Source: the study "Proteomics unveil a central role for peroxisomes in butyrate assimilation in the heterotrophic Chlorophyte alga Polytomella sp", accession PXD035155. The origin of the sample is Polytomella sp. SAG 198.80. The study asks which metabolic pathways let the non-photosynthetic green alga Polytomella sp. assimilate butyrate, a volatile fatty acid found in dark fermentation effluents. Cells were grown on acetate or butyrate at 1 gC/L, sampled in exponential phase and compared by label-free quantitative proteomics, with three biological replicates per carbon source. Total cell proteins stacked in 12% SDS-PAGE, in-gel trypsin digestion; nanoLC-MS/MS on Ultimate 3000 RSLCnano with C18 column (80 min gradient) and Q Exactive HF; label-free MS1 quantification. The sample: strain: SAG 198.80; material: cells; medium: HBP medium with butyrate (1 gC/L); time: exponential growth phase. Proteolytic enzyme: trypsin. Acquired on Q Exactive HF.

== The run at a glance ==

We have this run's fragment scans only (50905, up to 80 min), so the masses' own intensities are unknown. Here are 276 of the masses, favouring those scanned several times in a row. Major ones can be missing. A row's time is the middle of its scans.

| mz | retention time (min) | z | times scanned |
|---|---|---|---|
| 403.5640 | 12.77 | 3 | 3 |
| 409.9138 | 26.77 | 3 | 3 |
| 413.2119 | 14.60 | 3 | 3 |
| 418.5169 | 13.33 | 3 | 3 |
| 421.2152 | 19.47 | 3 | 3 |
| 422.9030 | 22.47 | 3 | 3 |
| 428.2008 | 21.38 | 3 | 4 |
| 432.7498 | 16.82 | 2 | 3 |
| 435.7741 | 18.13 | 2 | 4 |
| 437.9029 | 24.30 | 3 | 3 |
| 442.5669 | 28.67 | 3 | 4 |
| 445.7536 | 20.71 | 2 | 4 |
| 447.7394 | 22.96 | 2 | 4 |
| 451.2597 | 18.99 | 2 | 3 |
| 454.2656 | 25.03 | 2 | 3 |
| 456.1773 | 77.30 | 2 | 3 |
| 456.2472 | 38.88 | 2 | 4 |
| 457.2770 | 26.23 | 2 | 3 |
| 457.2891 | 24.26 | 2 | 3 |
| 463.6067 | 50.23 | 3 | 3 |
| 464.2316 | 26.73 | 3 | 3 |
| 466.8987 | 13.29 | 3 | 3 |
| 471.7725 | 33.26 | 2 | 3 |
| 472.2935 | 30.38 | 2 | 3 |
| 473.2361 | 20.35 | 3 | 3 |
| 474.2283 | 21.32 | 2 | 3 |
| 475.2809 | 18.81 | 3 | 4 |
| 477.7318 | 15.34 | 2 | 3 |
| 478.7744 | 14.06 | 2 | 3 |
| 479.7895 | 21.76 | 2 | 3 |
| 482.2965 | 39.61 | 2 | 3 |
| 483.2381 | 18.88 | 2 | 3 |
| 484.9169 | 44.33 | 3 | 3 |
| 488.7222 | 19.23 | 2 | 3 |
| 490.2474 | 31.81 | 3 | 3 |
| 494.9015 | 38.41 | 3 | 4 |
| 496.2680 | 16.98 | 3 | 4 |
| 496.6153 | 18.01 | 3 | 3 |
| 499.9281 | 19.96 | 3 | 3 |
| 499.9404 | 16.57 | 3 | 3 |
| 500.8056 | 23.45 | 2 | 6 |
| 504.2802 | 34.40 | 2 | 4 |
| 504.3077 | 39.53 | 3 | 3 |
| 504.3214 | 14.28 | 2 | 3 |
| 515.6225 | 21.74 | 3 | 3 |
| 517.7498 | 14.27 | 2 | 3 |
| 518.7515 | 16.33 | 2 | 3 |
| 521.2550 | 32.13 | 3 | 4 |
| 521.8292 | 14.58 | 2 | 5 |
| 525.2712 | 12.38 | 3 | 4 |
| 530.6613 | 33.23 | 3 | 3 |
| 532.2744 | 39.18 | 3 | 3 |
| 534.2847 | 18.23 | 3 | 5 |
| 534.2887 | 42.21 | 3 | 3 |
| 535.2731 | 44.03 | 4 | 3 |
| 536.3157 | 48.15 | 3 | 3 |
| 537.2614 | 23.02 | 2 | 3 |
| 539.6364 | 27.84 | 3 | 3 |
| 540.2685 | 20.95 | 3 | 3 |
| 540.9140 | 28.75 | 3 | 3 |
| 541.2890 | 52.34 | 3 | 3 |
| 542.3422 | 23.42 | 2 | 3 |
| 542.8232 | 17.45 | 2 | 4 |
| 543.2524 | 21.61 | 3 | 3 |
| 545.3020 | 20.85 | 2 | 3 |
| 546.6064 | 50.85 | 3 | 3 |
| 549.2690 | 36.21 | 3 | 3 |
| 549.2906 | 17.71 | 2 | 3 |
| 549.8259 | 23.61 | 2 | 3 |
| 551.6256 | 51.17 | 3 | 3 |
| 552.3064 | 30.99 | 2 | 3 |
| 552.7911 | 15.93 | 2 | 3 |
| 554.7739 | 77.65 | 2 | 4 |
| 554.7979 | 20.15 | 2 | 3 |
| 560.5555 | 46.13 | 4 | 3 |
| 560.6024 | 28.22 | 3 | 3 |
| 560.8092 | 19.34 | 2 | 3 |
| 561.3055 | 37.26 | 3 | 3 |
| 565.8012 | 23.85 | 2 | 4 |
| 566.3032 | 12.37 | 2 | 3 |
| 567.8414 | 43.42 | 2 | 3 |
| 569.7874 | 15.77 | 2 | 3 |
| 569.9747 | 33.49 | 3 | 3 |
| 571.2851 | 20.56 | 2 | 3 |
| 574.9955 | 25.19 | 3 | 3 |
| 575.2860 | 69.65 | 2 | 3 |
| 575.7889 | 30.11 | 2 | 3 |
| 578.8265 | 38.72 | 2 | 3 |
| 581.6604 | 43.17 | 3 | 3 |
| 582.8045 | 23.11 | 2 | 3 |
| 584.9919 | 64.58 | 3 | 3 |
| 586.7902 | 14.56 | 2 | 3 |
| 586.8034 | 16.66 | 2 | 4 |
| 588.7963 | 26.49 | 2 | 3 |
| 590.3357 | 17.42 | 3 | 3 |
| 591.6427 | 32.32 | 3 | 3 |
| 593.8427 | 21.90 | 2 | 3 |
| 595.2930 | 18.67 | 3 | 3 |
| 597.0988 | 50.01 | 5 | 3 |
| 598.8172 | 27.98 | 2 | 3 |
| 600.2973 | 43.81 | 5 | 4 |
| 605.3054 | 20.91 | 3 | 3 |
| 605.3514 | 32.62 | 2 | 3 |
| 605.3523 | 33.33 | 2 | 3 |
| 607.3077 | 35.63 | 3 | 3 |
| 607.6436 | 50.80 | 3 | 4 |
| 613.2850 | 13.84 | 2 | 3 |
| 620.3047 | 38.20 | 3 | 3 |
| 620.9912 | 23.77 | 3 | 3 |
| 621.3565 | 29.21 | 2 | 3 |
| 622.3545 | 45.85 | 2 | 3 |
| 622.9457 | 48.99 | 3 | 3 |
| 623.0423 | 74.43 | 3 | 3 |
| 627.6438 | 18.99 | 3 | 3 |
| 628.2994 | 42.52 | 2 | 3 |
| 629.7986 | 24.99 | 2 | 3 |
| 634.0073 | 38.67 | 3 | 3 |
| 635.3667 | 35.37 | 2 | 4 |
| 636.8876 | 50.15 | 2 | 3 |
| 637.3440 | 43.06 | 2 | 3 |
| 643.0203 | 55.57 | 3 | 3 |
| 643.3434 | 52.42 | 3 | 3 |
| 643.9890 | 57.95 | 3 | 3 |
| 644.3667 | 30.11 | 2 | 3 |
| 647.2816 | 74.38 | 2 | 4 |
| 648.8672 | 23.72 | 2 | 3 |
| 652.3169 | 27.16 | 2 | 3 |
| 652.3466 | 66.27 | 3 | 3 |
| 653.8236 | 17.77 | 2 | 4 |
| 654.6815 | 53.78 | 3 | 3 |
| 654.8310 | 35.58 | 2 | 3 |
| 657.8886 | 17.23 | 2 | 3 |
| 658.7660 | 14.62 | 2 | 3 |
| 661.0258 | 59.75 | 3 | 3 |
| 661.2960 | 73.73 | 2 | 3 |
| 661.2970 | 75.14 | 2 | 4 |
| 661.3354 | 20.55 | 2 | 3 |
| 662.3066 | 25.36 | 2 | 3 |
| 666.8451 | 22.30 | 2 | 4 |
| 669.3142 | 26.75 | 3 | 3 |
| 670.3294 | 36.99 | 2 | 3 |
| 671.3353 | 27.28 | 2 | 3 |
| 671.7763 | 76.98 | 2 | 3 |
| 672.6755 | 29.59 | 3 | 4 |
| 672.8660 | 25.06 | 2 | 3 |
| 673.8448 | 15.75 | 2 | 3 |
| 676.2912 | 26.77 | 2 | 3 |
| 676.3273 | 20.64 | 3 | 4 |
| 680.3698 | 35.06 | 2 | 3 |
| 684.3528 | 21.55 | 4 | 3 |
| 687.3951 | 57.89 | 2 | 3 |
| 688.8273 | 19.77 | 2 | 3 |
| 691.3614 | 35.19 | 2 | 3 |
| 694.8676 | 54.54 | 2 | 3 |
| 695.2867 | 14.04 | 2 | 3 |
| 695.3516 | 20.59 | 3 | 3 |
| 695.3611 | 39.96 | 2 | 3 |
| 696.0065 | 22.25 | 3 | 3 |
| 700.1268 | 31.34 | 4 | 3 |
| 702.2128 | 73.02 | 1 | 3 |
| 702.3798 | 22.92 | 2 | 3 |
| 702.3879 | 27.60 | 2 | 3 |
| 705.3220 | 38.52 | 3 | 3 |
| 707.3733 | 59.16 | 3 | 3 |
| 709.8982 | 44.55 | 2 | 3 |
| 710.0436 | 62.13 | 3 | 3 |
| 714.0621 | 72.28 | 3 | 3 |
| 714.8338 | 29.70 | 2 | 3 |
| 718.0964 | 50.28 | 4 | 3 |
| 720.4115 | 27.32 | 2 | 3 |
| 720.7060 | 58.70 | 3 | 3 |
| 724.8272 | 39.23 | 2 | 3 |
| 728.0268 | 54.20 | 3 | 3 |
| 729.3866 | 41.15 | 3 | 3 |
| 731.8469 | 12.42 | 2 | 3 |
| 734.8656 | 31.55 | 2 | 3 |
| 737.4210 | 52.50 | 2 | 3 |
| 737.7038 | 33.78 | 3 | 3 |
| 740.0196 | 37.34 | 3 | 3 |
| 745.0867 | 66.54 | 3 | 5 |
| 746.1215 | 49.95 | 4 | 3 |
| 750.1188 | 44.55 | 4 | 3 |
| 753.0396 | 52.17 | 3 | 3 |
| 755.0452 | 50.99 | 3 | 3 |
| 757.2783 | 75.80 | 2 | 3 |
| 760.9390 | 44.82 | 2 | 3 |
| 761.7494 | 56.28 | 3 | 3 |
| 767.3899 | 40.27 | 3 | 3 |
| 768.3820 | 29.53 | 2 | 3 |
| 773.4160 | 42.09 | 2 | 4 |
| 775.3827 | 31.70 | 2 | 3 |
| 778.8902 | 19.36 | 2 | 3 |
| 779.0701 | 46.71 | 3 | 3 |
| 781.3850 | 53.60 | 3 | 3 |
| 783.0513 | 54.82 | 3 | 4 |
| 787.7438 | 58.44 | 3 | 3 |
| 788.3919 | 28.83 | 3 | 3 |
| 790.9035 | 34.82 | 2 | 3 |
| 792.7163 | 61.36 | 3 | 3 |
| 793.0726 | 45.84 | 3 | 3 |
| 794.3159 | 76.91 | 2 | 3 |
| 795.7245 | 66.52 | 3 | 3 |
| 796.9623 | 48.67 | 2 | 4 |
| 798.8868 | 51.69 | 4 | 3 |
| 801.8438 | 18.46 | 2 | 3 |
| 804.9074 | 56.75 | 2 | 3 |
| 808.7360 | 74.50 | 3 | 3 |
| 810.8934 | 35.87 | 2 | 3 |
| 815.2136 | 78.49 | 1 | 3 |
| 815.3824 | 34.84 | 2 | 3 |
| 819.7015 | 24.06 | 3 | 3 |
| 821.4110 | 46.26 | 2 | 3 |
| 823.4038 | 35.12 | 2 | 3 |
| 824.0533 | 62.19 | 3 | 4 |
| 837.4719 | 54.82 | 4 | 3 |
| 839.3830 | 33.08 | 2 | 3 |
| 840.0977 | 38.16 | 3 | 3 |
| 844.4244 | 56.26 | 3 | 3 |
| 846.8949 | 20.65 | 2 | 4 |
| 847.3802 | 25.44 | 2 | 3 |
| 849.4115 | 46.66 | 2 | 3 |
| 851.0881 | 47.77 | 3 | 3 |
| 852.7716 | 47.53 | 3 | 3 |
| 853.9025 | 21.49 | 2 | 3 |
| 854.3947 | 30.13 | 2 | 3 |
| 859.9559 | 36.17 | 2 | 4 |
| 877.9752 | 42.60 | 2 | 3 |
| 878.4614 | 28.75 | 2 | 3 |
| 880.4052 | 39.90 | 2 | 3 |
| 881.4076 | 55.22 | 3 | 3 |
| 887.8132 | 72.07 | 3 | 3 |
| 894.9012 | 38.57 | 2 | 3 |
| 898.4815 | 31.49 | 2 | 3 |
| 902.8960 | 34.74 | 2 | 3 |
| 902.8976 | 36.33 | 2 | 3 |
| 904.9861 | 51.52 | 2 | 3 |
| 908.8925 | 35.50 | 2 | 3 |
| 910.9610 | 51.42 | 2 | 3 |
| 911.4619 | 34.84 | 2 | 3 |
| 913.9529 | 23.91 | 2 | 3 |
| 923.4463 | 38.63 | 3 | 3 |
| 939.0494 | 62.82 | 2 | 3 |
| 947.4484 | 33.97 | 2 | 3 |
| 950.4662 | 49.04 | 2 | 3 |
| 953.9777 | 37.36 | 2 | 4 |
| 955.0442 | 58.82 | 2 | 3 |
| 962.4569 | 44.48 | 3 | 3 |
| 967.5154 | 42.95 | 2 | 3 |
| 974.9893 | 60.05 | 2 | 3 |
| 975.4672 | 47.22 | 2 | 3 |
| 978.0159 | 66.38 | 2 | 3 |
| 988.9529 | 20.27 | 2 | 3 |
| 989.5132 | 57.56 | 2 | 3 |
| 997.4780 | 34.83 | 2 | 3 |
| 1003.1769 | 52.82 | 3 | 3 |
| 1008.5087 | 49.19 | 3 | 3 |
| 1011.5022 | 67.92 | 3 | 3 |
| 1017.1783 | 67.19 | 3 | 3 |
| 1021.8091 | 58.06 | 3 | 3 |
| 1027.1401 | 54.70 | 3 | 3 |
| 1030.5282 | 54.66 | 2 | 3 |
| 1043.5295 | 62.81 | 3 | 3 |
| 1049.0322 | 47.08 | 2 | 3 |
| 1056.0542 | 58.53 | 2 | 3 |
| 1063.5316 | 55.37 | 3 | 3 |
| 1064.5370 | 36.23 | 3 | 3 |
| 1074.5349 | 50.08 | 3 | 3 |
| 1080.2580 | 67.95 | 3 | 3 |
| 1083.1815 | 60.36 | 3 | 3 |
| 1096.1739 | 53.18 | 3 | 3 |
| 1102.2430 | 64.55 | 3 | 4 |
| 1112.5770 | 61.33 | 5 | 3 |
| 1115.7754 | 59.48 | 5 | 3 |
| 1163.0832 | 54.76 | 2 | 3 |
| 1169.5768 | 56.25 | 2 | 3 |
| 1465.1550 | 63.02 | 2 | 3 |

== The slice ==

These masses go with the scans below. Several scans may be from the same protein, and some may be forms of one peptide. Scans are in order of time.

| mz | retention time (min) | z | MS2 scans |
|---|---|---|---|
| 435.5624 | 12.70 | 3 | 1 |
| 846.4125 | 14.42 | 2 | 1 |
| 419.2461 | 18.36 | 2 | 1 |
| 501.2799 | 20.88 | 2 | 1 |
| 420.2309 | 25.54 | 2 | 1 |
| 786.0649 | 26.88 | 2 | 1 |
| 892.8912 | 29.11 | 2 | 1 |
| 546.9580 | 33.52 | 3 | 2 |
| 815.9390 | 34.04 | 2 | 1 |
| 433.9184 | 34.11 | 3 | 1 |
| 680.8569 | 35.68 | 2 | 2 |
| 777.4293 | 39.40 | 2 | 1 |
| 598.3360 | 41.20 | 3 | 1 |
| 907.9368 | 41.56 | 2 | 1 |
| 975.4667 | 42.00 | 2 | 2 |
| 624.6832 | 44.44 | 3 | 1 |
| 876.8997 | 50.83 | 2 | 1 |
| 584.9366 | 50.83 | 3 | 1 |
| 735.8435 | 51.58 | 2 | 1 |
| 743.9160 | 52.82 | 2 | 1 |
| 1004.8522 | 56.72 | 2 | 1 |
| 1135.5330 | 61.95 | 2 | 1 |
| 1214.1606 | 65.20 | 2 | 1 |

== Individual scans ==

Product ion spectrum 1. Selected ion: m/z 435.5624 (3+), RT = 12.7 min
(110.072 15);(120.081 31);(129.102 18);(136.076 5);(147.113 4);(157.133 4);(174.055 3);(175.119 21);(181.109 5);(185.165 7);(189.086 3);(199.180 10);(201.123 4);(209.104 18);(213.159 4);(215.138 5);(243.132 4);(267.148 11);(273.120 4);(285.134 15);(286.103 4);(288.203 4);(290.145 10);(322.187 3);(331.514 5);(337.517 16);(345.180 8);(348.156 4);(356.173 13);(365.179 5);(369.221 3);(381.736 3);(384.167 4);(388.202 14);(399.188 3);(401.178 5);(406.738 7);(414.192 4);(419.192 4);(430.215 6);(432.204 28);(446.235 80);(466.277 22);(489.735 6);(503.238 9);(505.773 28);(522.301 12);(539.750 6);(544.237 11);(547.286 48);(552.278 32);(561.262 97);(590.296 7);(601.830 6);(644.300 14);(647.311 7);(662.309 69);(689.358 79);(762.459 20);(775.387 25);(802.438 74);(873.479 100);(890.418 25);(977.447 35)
Best candidate: FFHAIKDGVDR, 99%
Protein: Starch synthase, chloroplastic/amyloplastic (PPAR00522_LOCUS4721, A0A7S0USV1, Polytomella parva)
Assignments: imm H at 110.072 | imm F at 120.081 | y1 at 175.119 | internal HA-CO at 181.109 | internal HA at 209.104 | a2 at 267.148 | y2-NH3 at 273.120 | internal FH at 285.134 | y2 at 290.145 | internal HAI at 322.187 | y9+++ at 337.517 | y6++ at 345.180 | internal FHA at 356.173 | b3-H2O at 414.192 | b3 at 432.204 | y4 at 446.235 | b4 at 503.238 | y9++ at 505.773 | y5-NH3 at 544.237 | y5 at 561.262 | y6 at 689.358 | y7 at 802.438 | y8 at 873.479

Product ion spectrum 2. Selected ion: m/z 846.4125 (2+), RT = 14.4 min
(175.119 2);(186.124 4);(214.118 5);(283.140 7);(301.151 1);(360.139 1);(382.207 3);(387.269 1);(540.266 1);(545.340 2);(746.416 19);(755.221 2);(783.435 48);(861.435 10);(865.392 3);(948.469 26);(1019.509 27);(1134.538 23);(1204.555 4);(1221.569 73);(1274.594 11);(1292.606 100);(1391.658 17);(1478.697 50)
Best candidate: NVSVASDASDSNSAVIR, 99%
Protein: FACT complex subunit (PPAR00522_LOCUS13230, A0A7S0YM98, Polytomella parva)
Assignments: y1 at 175.119 | a2 at 186.124 | b2 at 214.118 | b3-H2O at 283.140 | b3 at 301.151 | b4-H2O at 382.207 | y3 at 387.269 | y5 at 545.340 | y7 at 746.416 | y8 at 861.435 | y9 at 948.469 | y10 at 1019.509 | y11 at 1134.538 | y12 at 1221.569 | y13-H2O at 1274.594 | y13 at 1292.606 | y15 at 1478.697

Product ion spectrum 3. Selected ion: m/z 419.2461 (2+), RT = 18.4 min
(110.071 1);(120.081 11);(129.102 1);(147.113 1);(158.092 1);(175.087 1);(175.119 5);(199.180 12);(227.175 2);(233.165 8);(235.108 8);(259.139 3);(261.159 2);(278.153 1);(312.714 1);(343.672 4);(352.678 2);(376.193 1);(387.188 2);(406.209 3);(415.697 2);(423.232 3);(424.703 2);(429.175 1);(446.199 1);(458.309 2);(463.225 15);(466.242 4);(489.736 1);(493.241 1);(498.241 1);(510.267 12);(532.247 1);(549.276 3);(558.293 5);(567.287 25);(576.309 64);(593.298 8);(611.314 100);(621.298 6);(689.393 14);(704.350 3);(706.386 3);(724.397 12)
Best candidate: LITSFTR, 99%
Protein: Carboxypeptidase (PPAR00522_LOCUS15731, A0A6U0XED1, Polytomella parva)
Assignments: imm F at 120.081 | y1-NH3 at 158.092 | y1 at 175.119 | a2 at 199.180 | b2 at 227.175 | internal SF at 235.108 | y2-NH3 at 259.139 | y3-NH3 at 406.209 | y3 at 423.232 | y4-NH3 at 493.241 | y4 at 510.267 | y5-H2O at 593.298 | y5 at 611.314 | y6-H2O at 706.386 | y6 at 724.397

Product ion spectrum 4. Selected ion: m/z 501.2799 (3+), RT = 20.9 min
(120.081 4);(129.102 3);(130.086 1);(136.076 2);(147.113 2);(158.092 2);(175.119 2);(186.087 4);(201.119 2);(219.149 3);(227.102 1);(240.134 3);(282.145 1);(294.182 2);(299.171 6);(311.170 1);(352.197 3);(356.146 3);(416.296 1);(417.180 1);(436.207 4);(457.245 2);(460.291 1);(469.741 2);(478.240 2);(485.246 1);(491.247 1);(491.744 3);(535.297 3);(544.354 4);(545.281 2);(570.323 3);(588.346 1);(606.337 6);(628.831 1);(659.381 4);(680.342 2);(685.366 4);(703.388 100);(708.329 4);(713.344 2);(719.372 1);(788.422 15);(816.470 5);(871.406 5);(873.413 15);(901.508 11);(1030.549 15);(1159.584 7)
Best candidate: unidentified
A peptide near this m/z would explain some peaks: NAIPAAAFAR/2 at m/z 501.28, with y1 at 175.119 | b2 at 186.087 | b3 at 299.171 | y5 at 535.297 | y6 at 606.337 | y7 at 703.388 | y8 at 816.470

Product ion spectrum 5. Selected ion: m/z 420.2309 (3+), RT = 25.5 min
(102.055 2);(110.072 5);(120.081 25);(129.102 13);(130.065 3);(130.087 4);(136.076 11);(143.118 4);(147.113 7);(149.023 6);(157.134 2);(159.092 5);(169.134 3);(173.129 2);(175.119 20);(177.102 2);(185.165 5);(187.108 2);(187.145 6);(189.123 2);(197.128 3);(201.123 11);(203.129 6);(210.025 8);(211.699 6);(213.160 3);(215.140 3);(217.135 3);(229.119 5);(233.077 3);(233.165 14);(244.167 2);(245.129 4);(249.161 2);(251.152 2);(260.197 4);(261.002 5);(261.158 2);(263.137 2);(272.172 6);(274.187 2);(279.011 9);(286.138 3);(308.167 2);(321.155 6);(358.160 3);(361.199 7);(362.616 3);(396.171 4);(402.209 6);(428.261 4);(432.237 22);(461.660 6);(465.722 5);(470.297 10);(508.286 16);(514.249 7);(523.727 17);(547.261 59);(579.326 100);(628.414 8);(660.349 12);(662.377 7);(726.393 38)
Best candidate: LKVEEIDAWR, 90%
Protein: Transmembrane protein (PPAR00522_LOCUS18772, A0A7S0VER3, Polytomella parva)
Assignments: imm E at 102.055 | imm W at 159.092 | y1 at 175.119 | internal VEE at 358.160 | y2 at 361.199 | y3 at 432.237 | b4 at 470.297 | y4 at 547.261 | y5 at 660.349

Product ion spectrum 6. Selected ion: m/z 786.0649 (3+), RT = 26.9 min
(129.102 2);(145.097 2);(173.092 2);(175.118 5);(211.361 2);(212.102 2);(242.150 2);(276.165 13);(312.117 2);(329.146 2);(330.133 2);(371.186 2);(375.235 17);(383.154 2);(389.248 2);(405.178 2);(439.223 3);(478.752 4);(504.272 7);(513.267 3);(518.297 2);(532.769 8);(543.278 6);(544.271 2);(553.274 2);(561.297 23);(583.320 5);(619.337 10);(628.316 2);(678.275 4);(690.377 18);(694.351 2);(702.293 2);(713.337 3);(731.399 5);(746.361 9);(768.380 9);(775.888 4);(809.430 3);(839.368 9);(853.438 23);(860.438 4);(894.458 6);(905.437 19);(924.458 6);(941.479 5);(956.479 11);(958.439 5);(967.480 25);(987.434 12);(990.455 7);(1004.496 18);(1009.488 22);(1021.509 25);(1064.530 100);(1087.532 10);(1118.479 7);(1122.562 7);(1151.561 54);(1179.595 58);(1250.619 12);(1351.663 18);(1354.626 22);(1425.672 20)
Best candidate: SGIM[+15.9949]SADKVVTVSPNYATEITR isolated at M+1, 99%
Protein: Starch synthase, chloroplastic/amyloplastic (PPAR00522_LOCUS4721, A0A7S0USV1, Polytomella parva)
Assignments: internal AT-CO at 145.097 | internal AT at 173.092 | y1 at 175.118 | internal PN at 212.102 | y2 at 276.165 | y3 at 389.248 | b4 at 405.178 | y4 at 518.297 | y9++ at 532.769 | b11-H2O++ at 544.271 | b11++ at 553.274 | y5 at 619.337 | b7 at 678.275 | y6 at 690.377 | y7 at 853.438 | b9 at 905.437 | y8 at 967.480 | b10 at 1004.496 | y9 at 1064.530 | b11-H2O at 1087.532 | y10 at 1151.561 | y11 at 1250.619 | y12 at 1351.663

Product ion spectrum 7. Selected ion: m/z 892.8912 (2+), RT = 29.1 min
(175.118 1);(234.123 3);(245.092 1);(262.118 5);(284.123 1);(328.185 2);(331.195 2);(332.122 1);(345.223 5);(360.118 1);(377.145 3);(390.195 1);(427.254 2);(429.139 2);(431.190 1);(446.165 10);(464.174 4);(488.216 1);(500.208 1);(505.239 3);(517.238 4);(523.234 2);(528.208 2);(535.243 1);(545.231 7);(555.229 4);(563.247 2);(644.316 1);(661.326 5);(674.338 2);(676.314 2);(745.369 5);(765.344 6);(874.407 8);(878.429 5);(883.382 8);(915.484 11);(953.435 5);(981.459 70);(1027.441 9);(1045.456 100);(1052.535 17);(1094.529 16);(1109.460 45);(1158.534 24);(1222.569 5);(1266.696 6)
Best candidate: NFDSVIPEM[+15.9949]M[+15.9949]EDGIR, 99%
Protein: Carboxypeptidase (PPAR00522_LOCUS15731, A0A6U0XED1, Polytomella parva)
Assignments: y1 at 175.118 | a2 at 234.123 | b2-NH3 at 245.092 | b2 at 262.118 | y3 at 345.223 | b3-NH3 at 360.118 | b3 at 377.145 | b4-H2O at 446.165 | b4 at 464.174 | y9-CH4SO++ at 523.234 | b5-H2O at 545.231 | y9++ at 555.229 | b5 at 563.247 | y9-CH4SO at 1045.456 | y9 at 1109.460 | y10-CH4SO at 1158.534

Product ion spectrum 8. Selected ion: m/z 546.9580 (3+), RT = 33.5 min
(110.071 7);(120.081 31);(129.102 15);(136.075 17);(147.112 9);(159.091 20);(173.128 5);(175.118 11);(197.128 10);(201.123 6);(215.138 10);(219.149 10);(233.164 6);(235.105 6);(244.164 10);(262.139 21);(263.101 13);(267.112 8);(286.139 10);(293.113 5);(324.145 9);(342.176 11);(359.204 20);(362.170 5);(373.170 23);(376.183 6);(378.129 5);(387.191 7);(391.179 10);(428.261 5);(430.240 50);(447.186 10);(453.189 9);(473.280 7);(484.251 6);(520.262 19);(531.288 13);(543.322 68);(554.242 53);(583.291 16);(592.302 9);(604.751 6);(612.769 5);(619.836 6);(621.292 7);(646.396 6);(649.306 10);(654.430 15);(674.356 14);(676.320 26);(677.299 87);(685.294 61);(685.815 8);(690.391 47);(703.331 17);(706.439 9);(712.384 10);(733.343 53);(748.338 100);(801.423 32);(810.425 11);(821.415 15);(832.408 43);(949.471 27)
Best candidate: FVKPSFDQFIAPSR, 90%
Protein: Uridine kinase (PPAR00522_LOCUS6730, A0A7S0YDI1, Polytomella parva)
Assignments: imm F at 120.081 | y1 at 175.118 | a2 at 219.149 | y3-NH3 at 342.176 | y3 at 359.204 | y4 at 430.240 | internal PSFD at 447.186 | y5 at 543.322 | y6 at 690.391 | y7-NH3 at 801.423 | b7 at 821.415 | b8 at 949.471

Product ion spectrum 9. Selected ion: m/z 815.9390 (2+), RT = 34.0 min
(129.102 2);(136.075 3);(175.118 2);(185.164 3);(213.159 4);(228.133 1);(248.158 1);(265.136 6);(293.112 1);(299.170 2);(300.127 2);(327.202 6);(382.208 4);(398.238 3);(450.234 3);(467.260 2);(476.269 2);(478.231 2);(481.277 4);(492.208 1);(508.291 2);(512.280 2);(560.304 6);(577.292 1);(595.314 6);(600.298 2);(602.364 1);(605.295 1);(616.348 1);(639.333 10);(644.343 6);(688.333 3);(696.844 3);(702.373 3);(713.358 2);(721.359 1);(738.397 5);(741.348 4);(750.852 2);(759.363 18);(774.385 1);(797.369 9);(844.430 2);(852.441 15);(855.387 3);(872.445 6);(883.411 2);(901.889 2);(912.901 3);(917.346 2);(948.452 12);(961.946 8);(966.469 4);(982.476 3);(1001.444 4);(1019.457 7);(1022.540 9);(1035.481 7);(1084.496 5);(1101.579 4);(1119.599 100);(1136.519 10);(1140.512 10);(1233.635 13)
Best candidate: VLNANPGINVYDITK, 99%
Protein: Carboxypeptidase (PPAR00522_LOCUS15731, A0A6U0XED1, Polytomella parva)
Assignments: y1-H2O at 129.102 | imm Y at 136.075 | a2 at 185.164 | b2 at 213.159 | internal LN at 228.133 | y2 at 248.158 | internal LNA at 299.170 | internal NAN at 300.127 | b3 at 327.202 | internal NPGI at 382.208 | b4 at 398.238 | y4 at 476.269 | internal PGINV at 481.277 | internal NVYD at 492.208 | b5 at 512.280 | y10++ at 560.304 | y5 at 639.333 | y6 at 738.397 | y7 at 852.441 | y9 at 1022.540 | y10-H2O at 1101.579 | y10 at 1119.599 | y11 at 1233.635

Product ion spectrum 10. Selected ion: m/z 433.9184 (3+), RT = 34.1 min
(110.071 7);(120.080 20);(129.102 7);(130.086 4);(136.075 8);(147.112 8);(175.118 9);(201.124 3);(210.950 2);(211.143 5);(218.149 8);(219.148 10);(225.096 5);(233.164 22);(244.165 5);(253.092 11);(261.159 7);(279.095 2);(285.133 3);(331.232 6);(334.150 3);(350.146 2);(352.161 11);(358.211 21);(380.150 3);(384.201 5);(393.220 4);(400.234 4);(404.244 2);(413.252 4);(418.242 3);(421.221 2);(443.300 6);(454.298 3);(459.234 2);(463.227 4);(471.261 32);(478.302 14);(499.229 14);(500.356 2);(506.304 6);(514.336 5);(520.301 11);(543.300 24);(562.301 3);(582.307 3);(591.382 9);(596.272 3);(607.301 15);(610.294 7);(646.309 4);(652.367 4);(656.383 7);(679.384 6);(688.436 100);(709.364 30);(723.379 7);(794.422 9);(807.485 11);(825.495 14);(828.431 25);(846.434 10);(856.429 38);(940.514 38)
Best candidate: IFVDHPLFLAK, 99%
Protein: Starch synthase, chloroplastic/amyloplastic (PPAR00522_LOCUS4721, A0A7S0USV1, Polytomella parva)
Assignments: imm H at 110.071 | imm F at 120.080 | y1-H2O at 129.102 | y1-NH3 at 130.086 | y1 at 147.112 | y2-NH3 at 201.124 | internal PL at 211.143 | y2 at 218.149 | internal DH-CO at 225.096 | a2 at 233.164 | internal DH at 253.092 | b2 at 261.159 | y3 at 331.232 | internal DHP at 350.146 | internal VDH at 352.161 | internal PLF at 358.211 | y7++ at 413.252 | internal DHPL at 463.227 | y4 at 478.302 | internal FVDH at 499.229 | y9++ at 520.301 | y5 at 591.382 | y6 at 688.436 | b6 at 709.364 | y7 at 825.495 | y8 at 940.514

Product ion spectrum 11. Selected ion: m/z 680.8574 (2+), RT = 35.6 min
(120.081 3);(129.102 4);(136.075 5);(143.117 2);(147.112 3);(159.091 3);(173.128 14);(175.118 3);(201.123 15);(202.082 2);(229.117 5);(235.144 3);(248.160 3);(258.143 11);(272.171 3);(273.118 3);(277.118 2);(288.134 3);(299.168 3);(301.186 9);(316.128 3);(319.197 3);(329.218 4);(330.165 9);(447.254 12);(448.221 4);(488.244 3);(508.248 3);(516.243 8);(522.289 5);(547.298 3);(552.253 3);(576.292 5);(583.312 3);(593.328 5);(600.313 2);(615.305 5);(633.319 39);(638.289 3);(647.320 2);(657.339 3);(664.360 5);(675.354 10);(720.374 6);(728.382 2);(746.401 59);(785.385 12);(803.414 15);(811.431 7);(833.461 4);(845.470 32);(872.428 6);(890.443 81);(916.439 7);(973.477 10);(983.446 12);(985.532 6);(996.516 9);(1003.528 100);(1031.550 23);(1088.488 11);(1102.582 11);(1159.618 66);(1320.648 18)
Best candidate: SLEWVIGEGAATK, 99%
Protein: CBM20 domain-containing protein (PPAR00522_LOCUS4913, A0A7S0YC84, Polytomella parva)
Assignments: y1-H2O at 129.102 | y1 at 147.112 | imm W at 159.091 | a2 at 173.128 | b2 at 201.123 | y2 at 248.160 | y3-H2O at 301.186 | y3 at 319.197 | b3 at 330.165 | y5 at 447.254 | b4 at 516.243 | y6 at 576.292 | b5 at 615.305 | y7 at 633.319 | y8 at 746.401 | y9 at 845.470 | y10 at 1031.550
Apparently also in the isolation window: SLGVLSQQVWSR/2 at m/z 680.37, with y1 at 175.118 | b3 at 258.143 | y4 at 547.298 | y5 at 675.354 | y6 at 803.414 | y7 at 890.443 | y8 at 1003.528 | y10 at 1159.618

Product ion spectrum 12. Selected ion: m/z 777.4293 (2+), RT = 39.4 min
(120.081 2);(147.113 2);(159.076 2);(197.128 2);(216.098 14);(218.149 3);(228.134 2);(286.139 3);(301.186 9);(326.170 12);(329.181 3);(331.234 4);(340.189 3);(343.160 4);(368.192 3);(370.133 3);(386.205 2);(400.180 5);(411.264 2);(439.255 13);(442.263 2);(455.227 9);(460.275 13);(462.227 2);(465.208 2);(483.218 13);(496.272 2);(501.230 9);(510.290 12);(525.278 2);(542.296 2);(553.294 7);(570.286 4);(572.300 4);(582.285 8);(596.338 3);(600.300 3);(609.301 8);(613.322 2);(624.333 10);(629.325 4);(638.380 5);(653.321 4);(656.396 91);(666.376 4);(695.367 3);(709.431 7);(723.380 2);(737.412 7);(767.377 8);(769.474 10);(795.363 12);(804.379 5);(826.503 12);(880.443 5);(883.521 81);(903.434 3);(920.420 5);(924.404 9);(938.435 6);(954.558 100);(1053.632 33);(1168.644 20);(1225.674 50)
Best candidate: TGGLGDVAGGLPVELAK, 99%
Protein: Starch synthase, chloroplastic/amyloplastic (PPAR00522_LOCUS4721, A0A7S0USV1, Polytomella parva)
Assignments: y1 at 147.113 | b2 at 159.076 | internal PV at 197.128 | b3 at 216.098 | y2 at 218.149 | internal GGL at 228.134 | internal LGD at 286.139 | a4 at 301.186 | internal PVE at 326.170 | b4 at 329.181 | y3 at 331.234 | internal GLGD at 343.160 | b5-H2O at 368.192 | b5 at 386.205 | internal LPVE at 439.255 | y9++ at 442.263 | y4 at 460.275 | b6-H2O at 483.218 | b6 at 501.230 | internal PVELA at 510.290 | a7 at 572.300 | b7-H2O at 582.285 | b7 at 600.300 | y6-H2O at 638.380 | b8-H2O at 653.321 | y6 at 656.396 | y7 at 769.474 | y8 at 826.503 | b11-H2O at 880.443 | y9 at 883.521 | y10 at 954.558 | y11 at 1053.632 | y12 at 1168.644 | y13 at 1225.674

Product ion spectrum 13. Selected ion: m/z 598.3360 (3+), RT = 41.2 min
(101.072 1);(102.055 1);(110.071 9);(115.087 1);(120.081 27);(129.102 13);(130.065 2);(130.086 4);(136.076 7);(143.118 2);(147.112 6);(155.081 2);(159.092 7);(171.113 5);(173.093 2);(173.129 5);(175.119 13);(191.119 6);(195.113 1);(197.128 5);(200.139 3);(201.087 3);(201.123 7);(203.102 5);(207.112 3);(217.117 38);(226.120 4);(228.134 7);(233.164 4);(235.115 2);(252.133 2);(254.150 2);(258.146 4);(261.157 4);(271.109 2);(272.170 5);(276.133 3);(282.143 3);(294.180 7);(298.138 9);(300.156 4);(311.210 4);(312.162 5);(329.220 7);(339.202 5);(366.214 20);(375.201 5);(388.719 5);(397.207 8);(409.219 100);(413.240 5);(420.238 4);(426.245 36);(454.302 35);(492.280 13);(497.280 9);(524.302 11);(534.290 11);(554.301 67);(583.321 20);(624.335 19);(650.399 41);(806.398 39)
Best candidate: no reliable match

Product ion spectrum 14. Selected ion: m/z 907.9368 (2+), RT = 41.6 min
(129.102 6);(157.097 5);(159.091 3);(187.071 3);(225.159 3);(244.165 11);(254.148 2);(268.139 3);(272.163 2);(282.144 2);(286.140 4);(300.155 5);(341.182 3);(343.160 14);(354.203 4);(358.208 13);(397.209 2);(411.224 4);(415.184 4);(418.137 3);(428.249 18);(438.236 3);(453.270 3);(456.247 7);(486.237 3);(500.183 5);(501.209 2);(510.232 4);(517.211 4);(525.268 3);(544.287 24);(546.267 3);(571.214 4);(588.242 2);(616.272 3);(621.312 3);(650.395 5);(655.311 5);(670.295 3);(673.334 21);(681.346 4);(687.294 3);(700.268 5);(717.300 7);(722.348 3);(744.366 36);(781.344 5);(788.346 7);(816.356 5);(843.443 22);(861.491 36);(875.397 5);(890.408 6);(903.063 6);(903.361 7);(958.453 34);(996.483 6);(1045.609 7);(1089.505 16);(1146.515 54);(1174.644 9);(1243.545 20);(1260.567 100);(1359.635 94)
Best candidate: GVEGIVNGMDVAEWNPK, 99%
Protein: Starch synthase, chloroplastic/amyloplastic (PPAR00522_LOCUS4721, A0A7S0USV1, Polytomella parva)
Assignments: a2 at 129.102 | b2 at 157.097 | imm W at 159.091 | internal EG at 187.071 | y2 at 244.165 | internal EGI-H2O at 282.144 | b3 at 286.140 | internal EGI at 300.155 | y3-NH3 at 341.182 | b4 at 343.160 | y3 at 358.208 | internal DVAE at 415.184 | internal NGMD at 418.137 | a5 at 428.249 | b5-H2O at 438.236 | b5 at 456.247 | internal VAEW at 486.237 | internal AEWN at 501.209 | y4 at 544.287 | y5 at 673.334 | y6 at 744.366 | y8 at 958.453 | y9 at 1089.505 | y10 at 1146.515 | y11-NH3 at 1243.545 | y11 at 1260.567 | y12 at 1359.635

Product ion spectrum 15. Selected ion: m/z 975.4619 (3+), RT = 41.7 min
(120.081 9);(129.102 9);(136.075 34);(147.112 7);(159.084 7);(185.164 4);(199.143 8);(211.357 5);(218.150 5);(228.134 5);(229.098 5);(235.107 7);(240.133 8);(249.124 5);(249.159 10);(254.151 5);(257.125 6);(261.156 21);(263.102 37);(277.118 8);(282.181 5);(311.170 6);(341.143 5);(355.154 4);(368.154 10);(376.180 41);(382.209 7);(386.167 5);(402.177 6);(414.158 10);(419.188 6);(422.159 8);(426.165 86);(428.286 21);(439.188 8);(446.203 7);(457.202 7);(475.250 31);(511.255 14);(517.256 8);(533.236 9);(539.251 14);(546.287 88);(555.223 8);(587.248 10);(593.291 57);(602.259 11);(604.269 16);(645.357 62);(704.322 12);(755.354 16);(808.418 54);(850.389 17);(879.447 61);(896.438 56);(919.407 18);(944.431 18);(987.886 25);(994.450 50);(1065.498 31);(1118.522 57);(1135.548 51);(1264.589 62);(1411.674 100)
Best candidate: no confident match
A peptide near this m/z would explain some peaks: FDYIFEQQAYVAVDNK/2 at m/z 975.46, with y1 at 147.112 | y2 at 261.156 | b2 at 263.102 | y3 at 376.180 | b3 at 426.165 | y4 at 475.250 | b4 at 539.251 | y5 at 546.287 | y6 at 645.357 | y7 at 808.418

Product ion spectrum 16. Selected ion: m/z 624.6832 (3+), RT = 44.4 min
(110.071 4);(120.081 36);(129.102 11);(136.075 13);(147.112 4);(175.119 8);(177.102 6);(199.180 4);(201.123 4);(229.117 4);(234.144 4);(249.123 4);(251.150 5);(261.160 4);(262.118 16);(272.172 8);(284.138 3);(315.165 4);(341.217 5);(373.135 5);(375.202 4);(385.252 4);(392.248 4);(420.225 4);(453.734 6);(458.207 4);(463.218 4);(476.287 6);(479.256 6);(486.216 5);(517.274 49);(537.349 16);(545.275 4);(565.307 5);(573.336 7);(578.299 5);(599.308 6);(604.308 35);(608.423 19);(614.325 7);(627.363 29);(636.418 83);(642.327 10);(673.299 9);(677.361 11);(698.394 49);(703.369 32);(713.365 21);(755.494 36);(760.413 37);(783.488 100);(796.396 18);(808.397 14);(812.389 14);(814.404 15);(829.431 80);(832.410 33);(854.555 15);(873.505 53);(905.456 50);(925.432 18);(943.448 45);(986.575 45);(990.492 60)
Best candidate: RPLGIVFVSAEVSPWSK, 99%
Protein: Starch synthase, chloroplastic/amyloplastic (PPAR00522_LOCUS4721, A0A7S0USV1, Polytomella parva)
Assignments: imm F at 120.081 | y1-H2O at 129.102 | y1 at 147.112 | b3-H2O++ at 175.119 | internal EV-CO at 201.123 | internal EV at 229.117 | y2 at 234.144 | internal PW at 284.138 | b7++ at 392.248 | y3 at 420.225 | b9-H2O++ at 476.287 | y4 at 517.274 | b5 at 537.349 | y10++ at 545.275 | y5 at 604.308 | a6 at 608.423 | b6 at 636.418 | y6 at 703.369 | a7 at 755.494 | b7 at 783.488 | y7-H2O at 814.404 | y7 at 832.410 | y9 at 990.492

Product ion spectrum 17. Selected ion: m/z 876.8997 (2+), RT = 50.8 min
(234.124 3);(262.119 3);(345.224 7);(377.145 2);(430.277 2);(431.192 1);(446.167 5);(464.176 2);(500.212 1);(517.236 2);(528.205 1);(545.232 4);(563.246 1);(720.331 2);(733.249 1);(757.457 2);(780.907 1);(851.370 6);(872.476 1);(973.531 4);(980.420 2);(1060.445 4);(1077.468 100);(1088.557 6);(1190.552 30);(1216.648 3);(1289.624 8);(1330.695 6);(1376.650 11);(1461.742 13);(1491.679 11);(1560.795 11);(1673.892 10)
Compared with scan 7, the neutral mass is about 31.98 Da lighter. Shared peaks include that scan's b2, b3, b4, b5 and y3. Moved by the same mass: scan 7's y9 to 1077.468.
Best candidate: NFDSVIPEMMEDGIR, 99%
Protein: Carboxypeptidase (PPAR00522_LOCUS15731, A0A6U0XED1, Polytomella parva)
Assignments: a2 at 234.124 | b2 at 262.119 | y3 at 345.224 | b3 at 377.145 | b4-H2O at 446.167 | b4 at 464.176 | b5-H2O at 545.232 | b5 at 563.246 | y6 at 720.331 | internal PEMMED at 733.249 | y7 at 851.370 | y8 at 980.420 | y9-NH3 at 1060.445 | y9 at 1077.468 | y10 at 1190.552 | y11 at 1289.624 | y12 at 1376.650 | y13 at 1491.679
Apparently also in the isolation window: TAQSGLGTAAVIVMNKDTDVIDAIAR/3 at m/z 877.47, with y4 at 430.277 | y7 at 757.457 | y9 at 973.531 | y10 at 1088.557 | y11 at 1216.648 | y12 at 1330.695 | y13 at 1461.742 | y14 at 1560.795 | y15 at 1673.892

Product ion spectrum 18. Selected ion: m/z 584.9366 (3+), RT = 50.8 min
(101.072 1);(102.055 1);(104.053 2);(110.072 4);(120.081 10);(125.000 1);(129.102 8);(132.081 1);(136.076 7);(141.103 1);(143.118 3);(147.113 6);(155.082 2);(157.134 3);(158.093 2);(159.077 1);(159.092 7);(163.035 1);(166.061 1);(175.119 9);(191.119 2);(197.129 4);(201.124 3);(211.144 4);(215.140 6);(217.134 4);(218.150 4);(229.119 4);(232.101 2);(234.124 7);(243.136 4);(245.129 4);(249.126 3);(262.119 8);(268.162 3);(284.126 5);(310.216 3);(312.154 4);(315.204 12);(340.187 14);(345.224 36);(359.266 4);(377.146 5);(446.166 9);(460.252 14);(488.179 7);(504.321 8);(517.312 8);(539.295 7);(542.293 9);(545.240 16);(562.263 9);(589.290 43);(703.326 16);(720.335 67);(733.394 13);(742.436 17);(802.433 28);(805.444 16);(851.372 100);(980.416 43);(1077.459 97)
The same neutral mass as scan 17, at another charge and at about the same time. Shared peaks include that scan's b2, b3, y3, y6, y7 and y8.
Best candidate: NFDSVIPEMMEDGIR, 99%
Protein: Carboxypeptidase (PPAR00522_LOCUS15731, A0A6U0XED1, Polytomella parva)
Assignments: imm E at 102.055 | imm M at 104.053 | imm F at 120.081 | y1-NH3 at 158.093 | y1 at 175.119 | internal IP at 211.144 | a2 at 234.124 | b2 at 262.119 | internal IPE at 340.187 | y3 at 345.224 | b3 at 377.146 | b4-H2O at 446.166 | y4 at 460.252 | b5-H2O at 545.240 | y5 at 589.290 | y6 at 720.335 | y7 at 851.372 | y8 at 980.416

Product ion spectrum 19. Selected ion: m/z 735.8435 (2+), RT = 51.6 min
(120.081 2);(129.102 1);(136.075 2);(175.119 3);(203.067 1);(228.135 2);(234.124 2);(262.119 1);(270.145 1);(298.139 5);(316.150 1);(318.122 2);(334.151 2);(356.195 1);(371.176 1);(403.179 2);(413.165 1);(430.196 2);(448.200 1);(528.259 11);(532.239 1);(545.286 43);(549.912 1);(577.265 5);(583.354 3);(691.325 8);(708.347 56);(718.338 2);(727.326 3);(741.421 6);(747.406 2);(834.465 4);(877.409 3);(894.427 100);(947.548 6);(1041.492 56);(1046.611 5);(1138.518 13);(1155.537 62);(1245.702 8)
Best candidate: DSINFWYPLC[+57.0215]R, 99%
Protein: Carboxypeptidase (PPAR00522_LOCUS15731, A0A6U0XED1, Polytomella parva)
Assignments: imm F at 120.081 | imm Y at 136.075 | y1 at 175.119 | b2 at 203.067 | internal IN at 228.135 | internal NF-CO at 234.124 | internal NF at 262.119 | b3-H2O at 298.139 | b3 at 316.150 | y2-NH3 at 318.122 | internal PLC[+57.0215] at 371.176 | b4-NH3 at 413.165 | b4 at 430.196 | internal NFW at 448.200 | y4-NH3 at 528.259 | y4 at 545.286 | b5 at 577.265 | y5-NH3 at 691.325 | y5 at 708.347 | precursor-NH3++ at 727.326 | y6-NH3 at 877.409 | y6 at 894.427 | y7 at 1041.492 | y8-NH3 at 1138.518 | y8 at 1155.537

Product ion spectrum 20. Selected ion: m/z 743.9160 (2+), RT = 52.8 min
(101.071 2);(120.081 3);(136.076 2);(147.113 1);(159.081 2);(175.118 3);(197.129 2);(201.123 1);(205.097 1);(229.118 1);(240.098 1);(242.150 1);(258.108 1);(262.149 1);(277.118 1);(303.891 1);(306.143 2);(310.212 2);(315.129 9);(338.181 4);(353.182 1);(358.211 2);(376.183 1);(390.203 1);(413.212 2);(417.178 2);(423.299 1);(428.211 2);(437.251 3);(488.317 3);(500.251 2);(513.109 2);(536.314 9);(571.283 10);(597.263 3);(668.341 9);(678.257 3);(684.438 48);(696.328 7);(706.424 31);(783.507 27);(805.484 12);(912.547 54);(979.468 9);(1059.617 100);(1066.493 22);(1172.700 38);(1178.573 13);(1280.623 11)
Best candidate: GEQLFEVPVLLSR, 99%
Protein: J domain-containing protein (PPAR00522_LOCUS3161, A0A7S0UUC3, Polytomella parva)
Assignments: imm Q at 101.071 | imm F at 120.081 | y1 at 175.118 | internal VP at 197.129 | internal LS at 201.123 | internal EV at 229.118 | internal EQ-H2O at 240.098 | internal QL at 242.150 | internal EQ at 258.108 | y2 at 262.149 | internal FE at 277.118 | internal PVL at 310.212 | b3 at 315.129 | y3-NH3 at 358.211 | internal FEV at 376.183 | internal LFE at 390.203 | b4 at 428.211 | y4 at 488.317 | y6 at 684.438 | y7 at 783.507 | y8 at 912.547 | y9 at 1059.617 | y10 at 1172.700

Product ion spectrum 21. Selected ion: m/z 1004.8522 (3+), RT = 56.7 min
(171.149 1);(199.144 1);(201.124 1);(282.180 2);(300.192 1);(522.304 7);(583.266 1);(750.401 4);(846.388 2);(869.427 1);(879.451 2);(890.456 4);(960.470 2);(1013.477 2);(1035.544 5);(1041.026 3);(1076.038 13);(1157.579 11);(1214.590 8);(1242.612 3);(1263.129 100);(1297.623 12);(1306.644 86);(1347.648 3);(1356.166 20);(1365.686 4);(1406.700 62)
Best candidate: VVTVSPNYATEITRDESLGVELDSFLR isolated at M+2, 90%
Protein: Starch synthase, chloroplastic/amyloplastic (PPAR00522_LOCUS4721, A0A7S0USV1, Polytomella parva)
Assignments: a2 at 171.149 | b2 at 199.144 | internal VT at 201.124 | b3-H2O at 282.180 | b3 at 300.192 | y4 at 522.304 | y6 at 750.401 | y7 at 879.451 | y9 at 1035.544 | y19++ at 1076.038 | y20++ at 1157.579 | y21++ at 1214.590 | y22++ at 1263.129 | y23-H2O++ at 1297.623 | y23++ at 1306.644 | y24-NH3++ at 1347.648 | y24++ at 1356.166 | y25++ at 1406.700

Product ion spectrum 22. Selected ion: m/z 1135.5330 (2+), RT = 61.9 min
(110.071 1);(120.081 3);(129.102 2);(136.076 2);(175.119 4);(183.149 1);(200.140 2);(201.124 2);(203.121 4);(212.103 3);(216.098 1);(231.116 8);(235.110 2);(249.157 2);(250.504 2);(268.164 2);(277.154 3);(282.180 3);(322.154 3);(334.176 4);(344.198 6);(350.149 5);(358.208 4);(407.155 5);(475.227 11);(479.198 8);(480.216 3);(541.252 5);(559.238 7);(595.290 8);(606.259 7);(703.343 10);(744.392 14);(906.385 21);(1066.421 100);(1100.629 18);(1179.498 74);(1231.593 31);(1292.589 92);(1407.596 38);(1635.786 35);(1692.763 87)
Best candidate: VMIYAGDLDLIC[+57.0215]NWMGNER, 90%
Protein: Carboxypeptidase (PPAR00522_LOCUS15731, A0A6U0XED1, Polytomella parva)
Assignments: imm Y at 136.076 | y1 at 175.119 | a2 at 203.121 | b2 at 231.116 | internal IY-CO at 249.157 | internal IY at 277.154 | b3 at 344.198 | internal YAGD at 407.155 | y4 at 475.227 | y5 at 606.259 | y7 at 906.385 | y8 at 1066.421 | y9 at 1179.498 | y10 at 1292.589 | y11 at 1407.596 | y14 at 1692.763

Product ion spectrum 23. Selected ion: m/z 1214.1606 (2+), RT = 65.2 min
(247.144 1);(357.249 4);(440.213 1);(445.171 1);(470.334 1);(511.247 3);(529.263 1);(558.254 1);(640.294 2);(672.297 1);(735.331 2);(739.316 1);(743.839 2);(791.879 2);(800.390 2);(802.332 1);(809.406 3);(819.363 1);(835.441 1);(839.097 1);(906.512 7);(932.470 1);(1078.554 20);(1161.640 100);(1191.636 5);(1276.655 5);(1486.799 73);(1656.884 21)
Best candidate: QSLQAELGLPIDPSAPLFGFIGR isolated at M+1, 60%
Protein: Starch synthase, chloroplastic/amyloplastic (PPAR00522_LOCUS4721, A0A7S0USV1, Polytomella parva), if the peptide is right
Assignments: b4-NH3 at 440.213 | b5-NH3 at 511.247 | b6-NH3 at 640.294 | b8-H2O at 809.406 | y8 at 906.512 | y11 at 1161.640 | y12 at 1276.655 | y14 at 1486.799 | y16 at 1656.884

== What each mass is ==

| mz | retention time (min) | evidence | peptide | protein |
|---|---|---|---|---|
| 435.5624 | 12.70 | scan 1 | FFHAIKDGVDR | Starch synthase, chloroplastic/amyloplastic (A0A7S0USV1) |
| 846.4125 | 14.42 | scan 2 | NVSVASDASDSNSAVIR | FACT complex subunit (A0A7S0YM98) |
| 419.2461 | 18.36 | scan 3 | LITSFTR | Carboxypeptidase (A0A6U0XED1) |
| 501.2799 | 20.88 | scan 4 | unlabelled | - |
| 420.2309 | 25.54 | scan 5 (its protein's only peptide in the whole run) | LKVEEIDAWR | Transmembrane protein (A0A7S0VER3) (rests on one peptide) |
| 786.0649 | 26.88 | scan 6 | SGIM[+15.9949]SADKVVTVSPNYATEITR isolated at M+1 | Starch synthase, chloroplastic/amyloplastic (A0A7S0USV1) |
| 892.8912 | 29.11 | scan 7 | NFDSVIPEM[+15.9949]M[+15.9949]EDGIR | Carboxypeptidase (A0A6U0XED1) |
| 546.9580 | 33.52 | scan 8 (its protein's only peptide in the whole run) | FVKPSFDQFIAPSR | Uridine kinase (A0A7S0YDI1) (rests on one peptide) |
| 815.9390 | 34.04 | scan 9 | VLNANPGINVYDITK | Carboxypeptidase (A0A6U0XED1) |
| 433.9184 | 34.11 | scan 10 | IFVDHPLFLAK | Starch synthase, chloroplastic/amyloplastic (A0A7S0USV1) |
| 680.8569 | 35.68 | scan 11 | SLEWVIGEGAATK | CBM20 domain-containing protein (A0A7S0YC84) |
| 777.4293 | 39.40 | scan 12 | TGGLGDVAGGLPVELAK | Starch synthase, chloroplastic/amyloplastic (A0A7S0USV1) |
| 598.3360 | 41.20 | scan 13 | unlabelled | - |
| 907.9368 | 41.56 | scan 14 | GVEGIVNGMDVAEWNPK | Starch synthase, chloroplastic/amyloplastic (A0A7S0USV1) |
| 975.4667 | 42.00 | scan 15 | unlabelled | - |
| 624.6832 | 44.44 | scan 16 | RPLGIVFVSAEVSPWSK | Starch synthase, chloroplastic/amyloplastic (A0A7S0USV1) |
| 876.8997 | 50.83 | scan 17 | NFDSVIPEMMEDGIR | Carboxypeptidase (A0A6U0XED1) |
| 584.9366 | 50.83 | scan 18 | NFDSVIPEMMEDGIR | Carboxypeptidase (A0A6U0XED1) |
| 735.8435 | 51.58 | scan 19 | DSINFWYPLC[+57.0215]R | Carboxypeptidase (A0A6U0XED1) |
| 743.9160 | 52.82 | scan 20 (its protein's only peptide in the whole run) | GEQLFEVPVLLSR | J domain-containing protein (A0A7S0UUC3) (rests on one peptide) |
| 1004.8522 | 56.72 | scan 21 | VVTVSPNYATEITRDESLGVELDSFLR isolated at M+2 | Starch synthase, chloroplastic/amyloplastic (A0A7S0USV1) |
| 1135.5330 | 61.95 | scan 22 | VMIYAGDLDLIC[+57.0215]NWMGNER | Carboxypeptidase (A0A6U0XED1) |
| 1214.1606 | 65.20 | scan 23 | QSLQAELGLPIDPSAPLFGFIGR isolated at M+1 (uncertain) | Starch synthase, chloroplastic/amyloplastic (A0A7S0USV1), if the peptide is right |

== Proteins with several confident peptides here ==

- Scans 1, 6, 10, 12, 14, 16 and 21: 7 peptides of Starch synthase, chloroplastic/amyloplastic (PPAR00522_LOCUS4721, A0A7S0USV1, Polytomella parva). These scans cover residues 100-133, 167-188, 340-374 and 377-393 of its 500 residues. Scan 23 may belong here too.
- Scans 3, 7, 9, 17, 18, 19 and 22: 5 peptides of Carboxypeptidase (PPAR00522_LOCUS15731, A0A6U0XED1, Polytomella parva). These scans cover residues 245-255, 285-299, 349-382 and 448-454 of its 534 residues.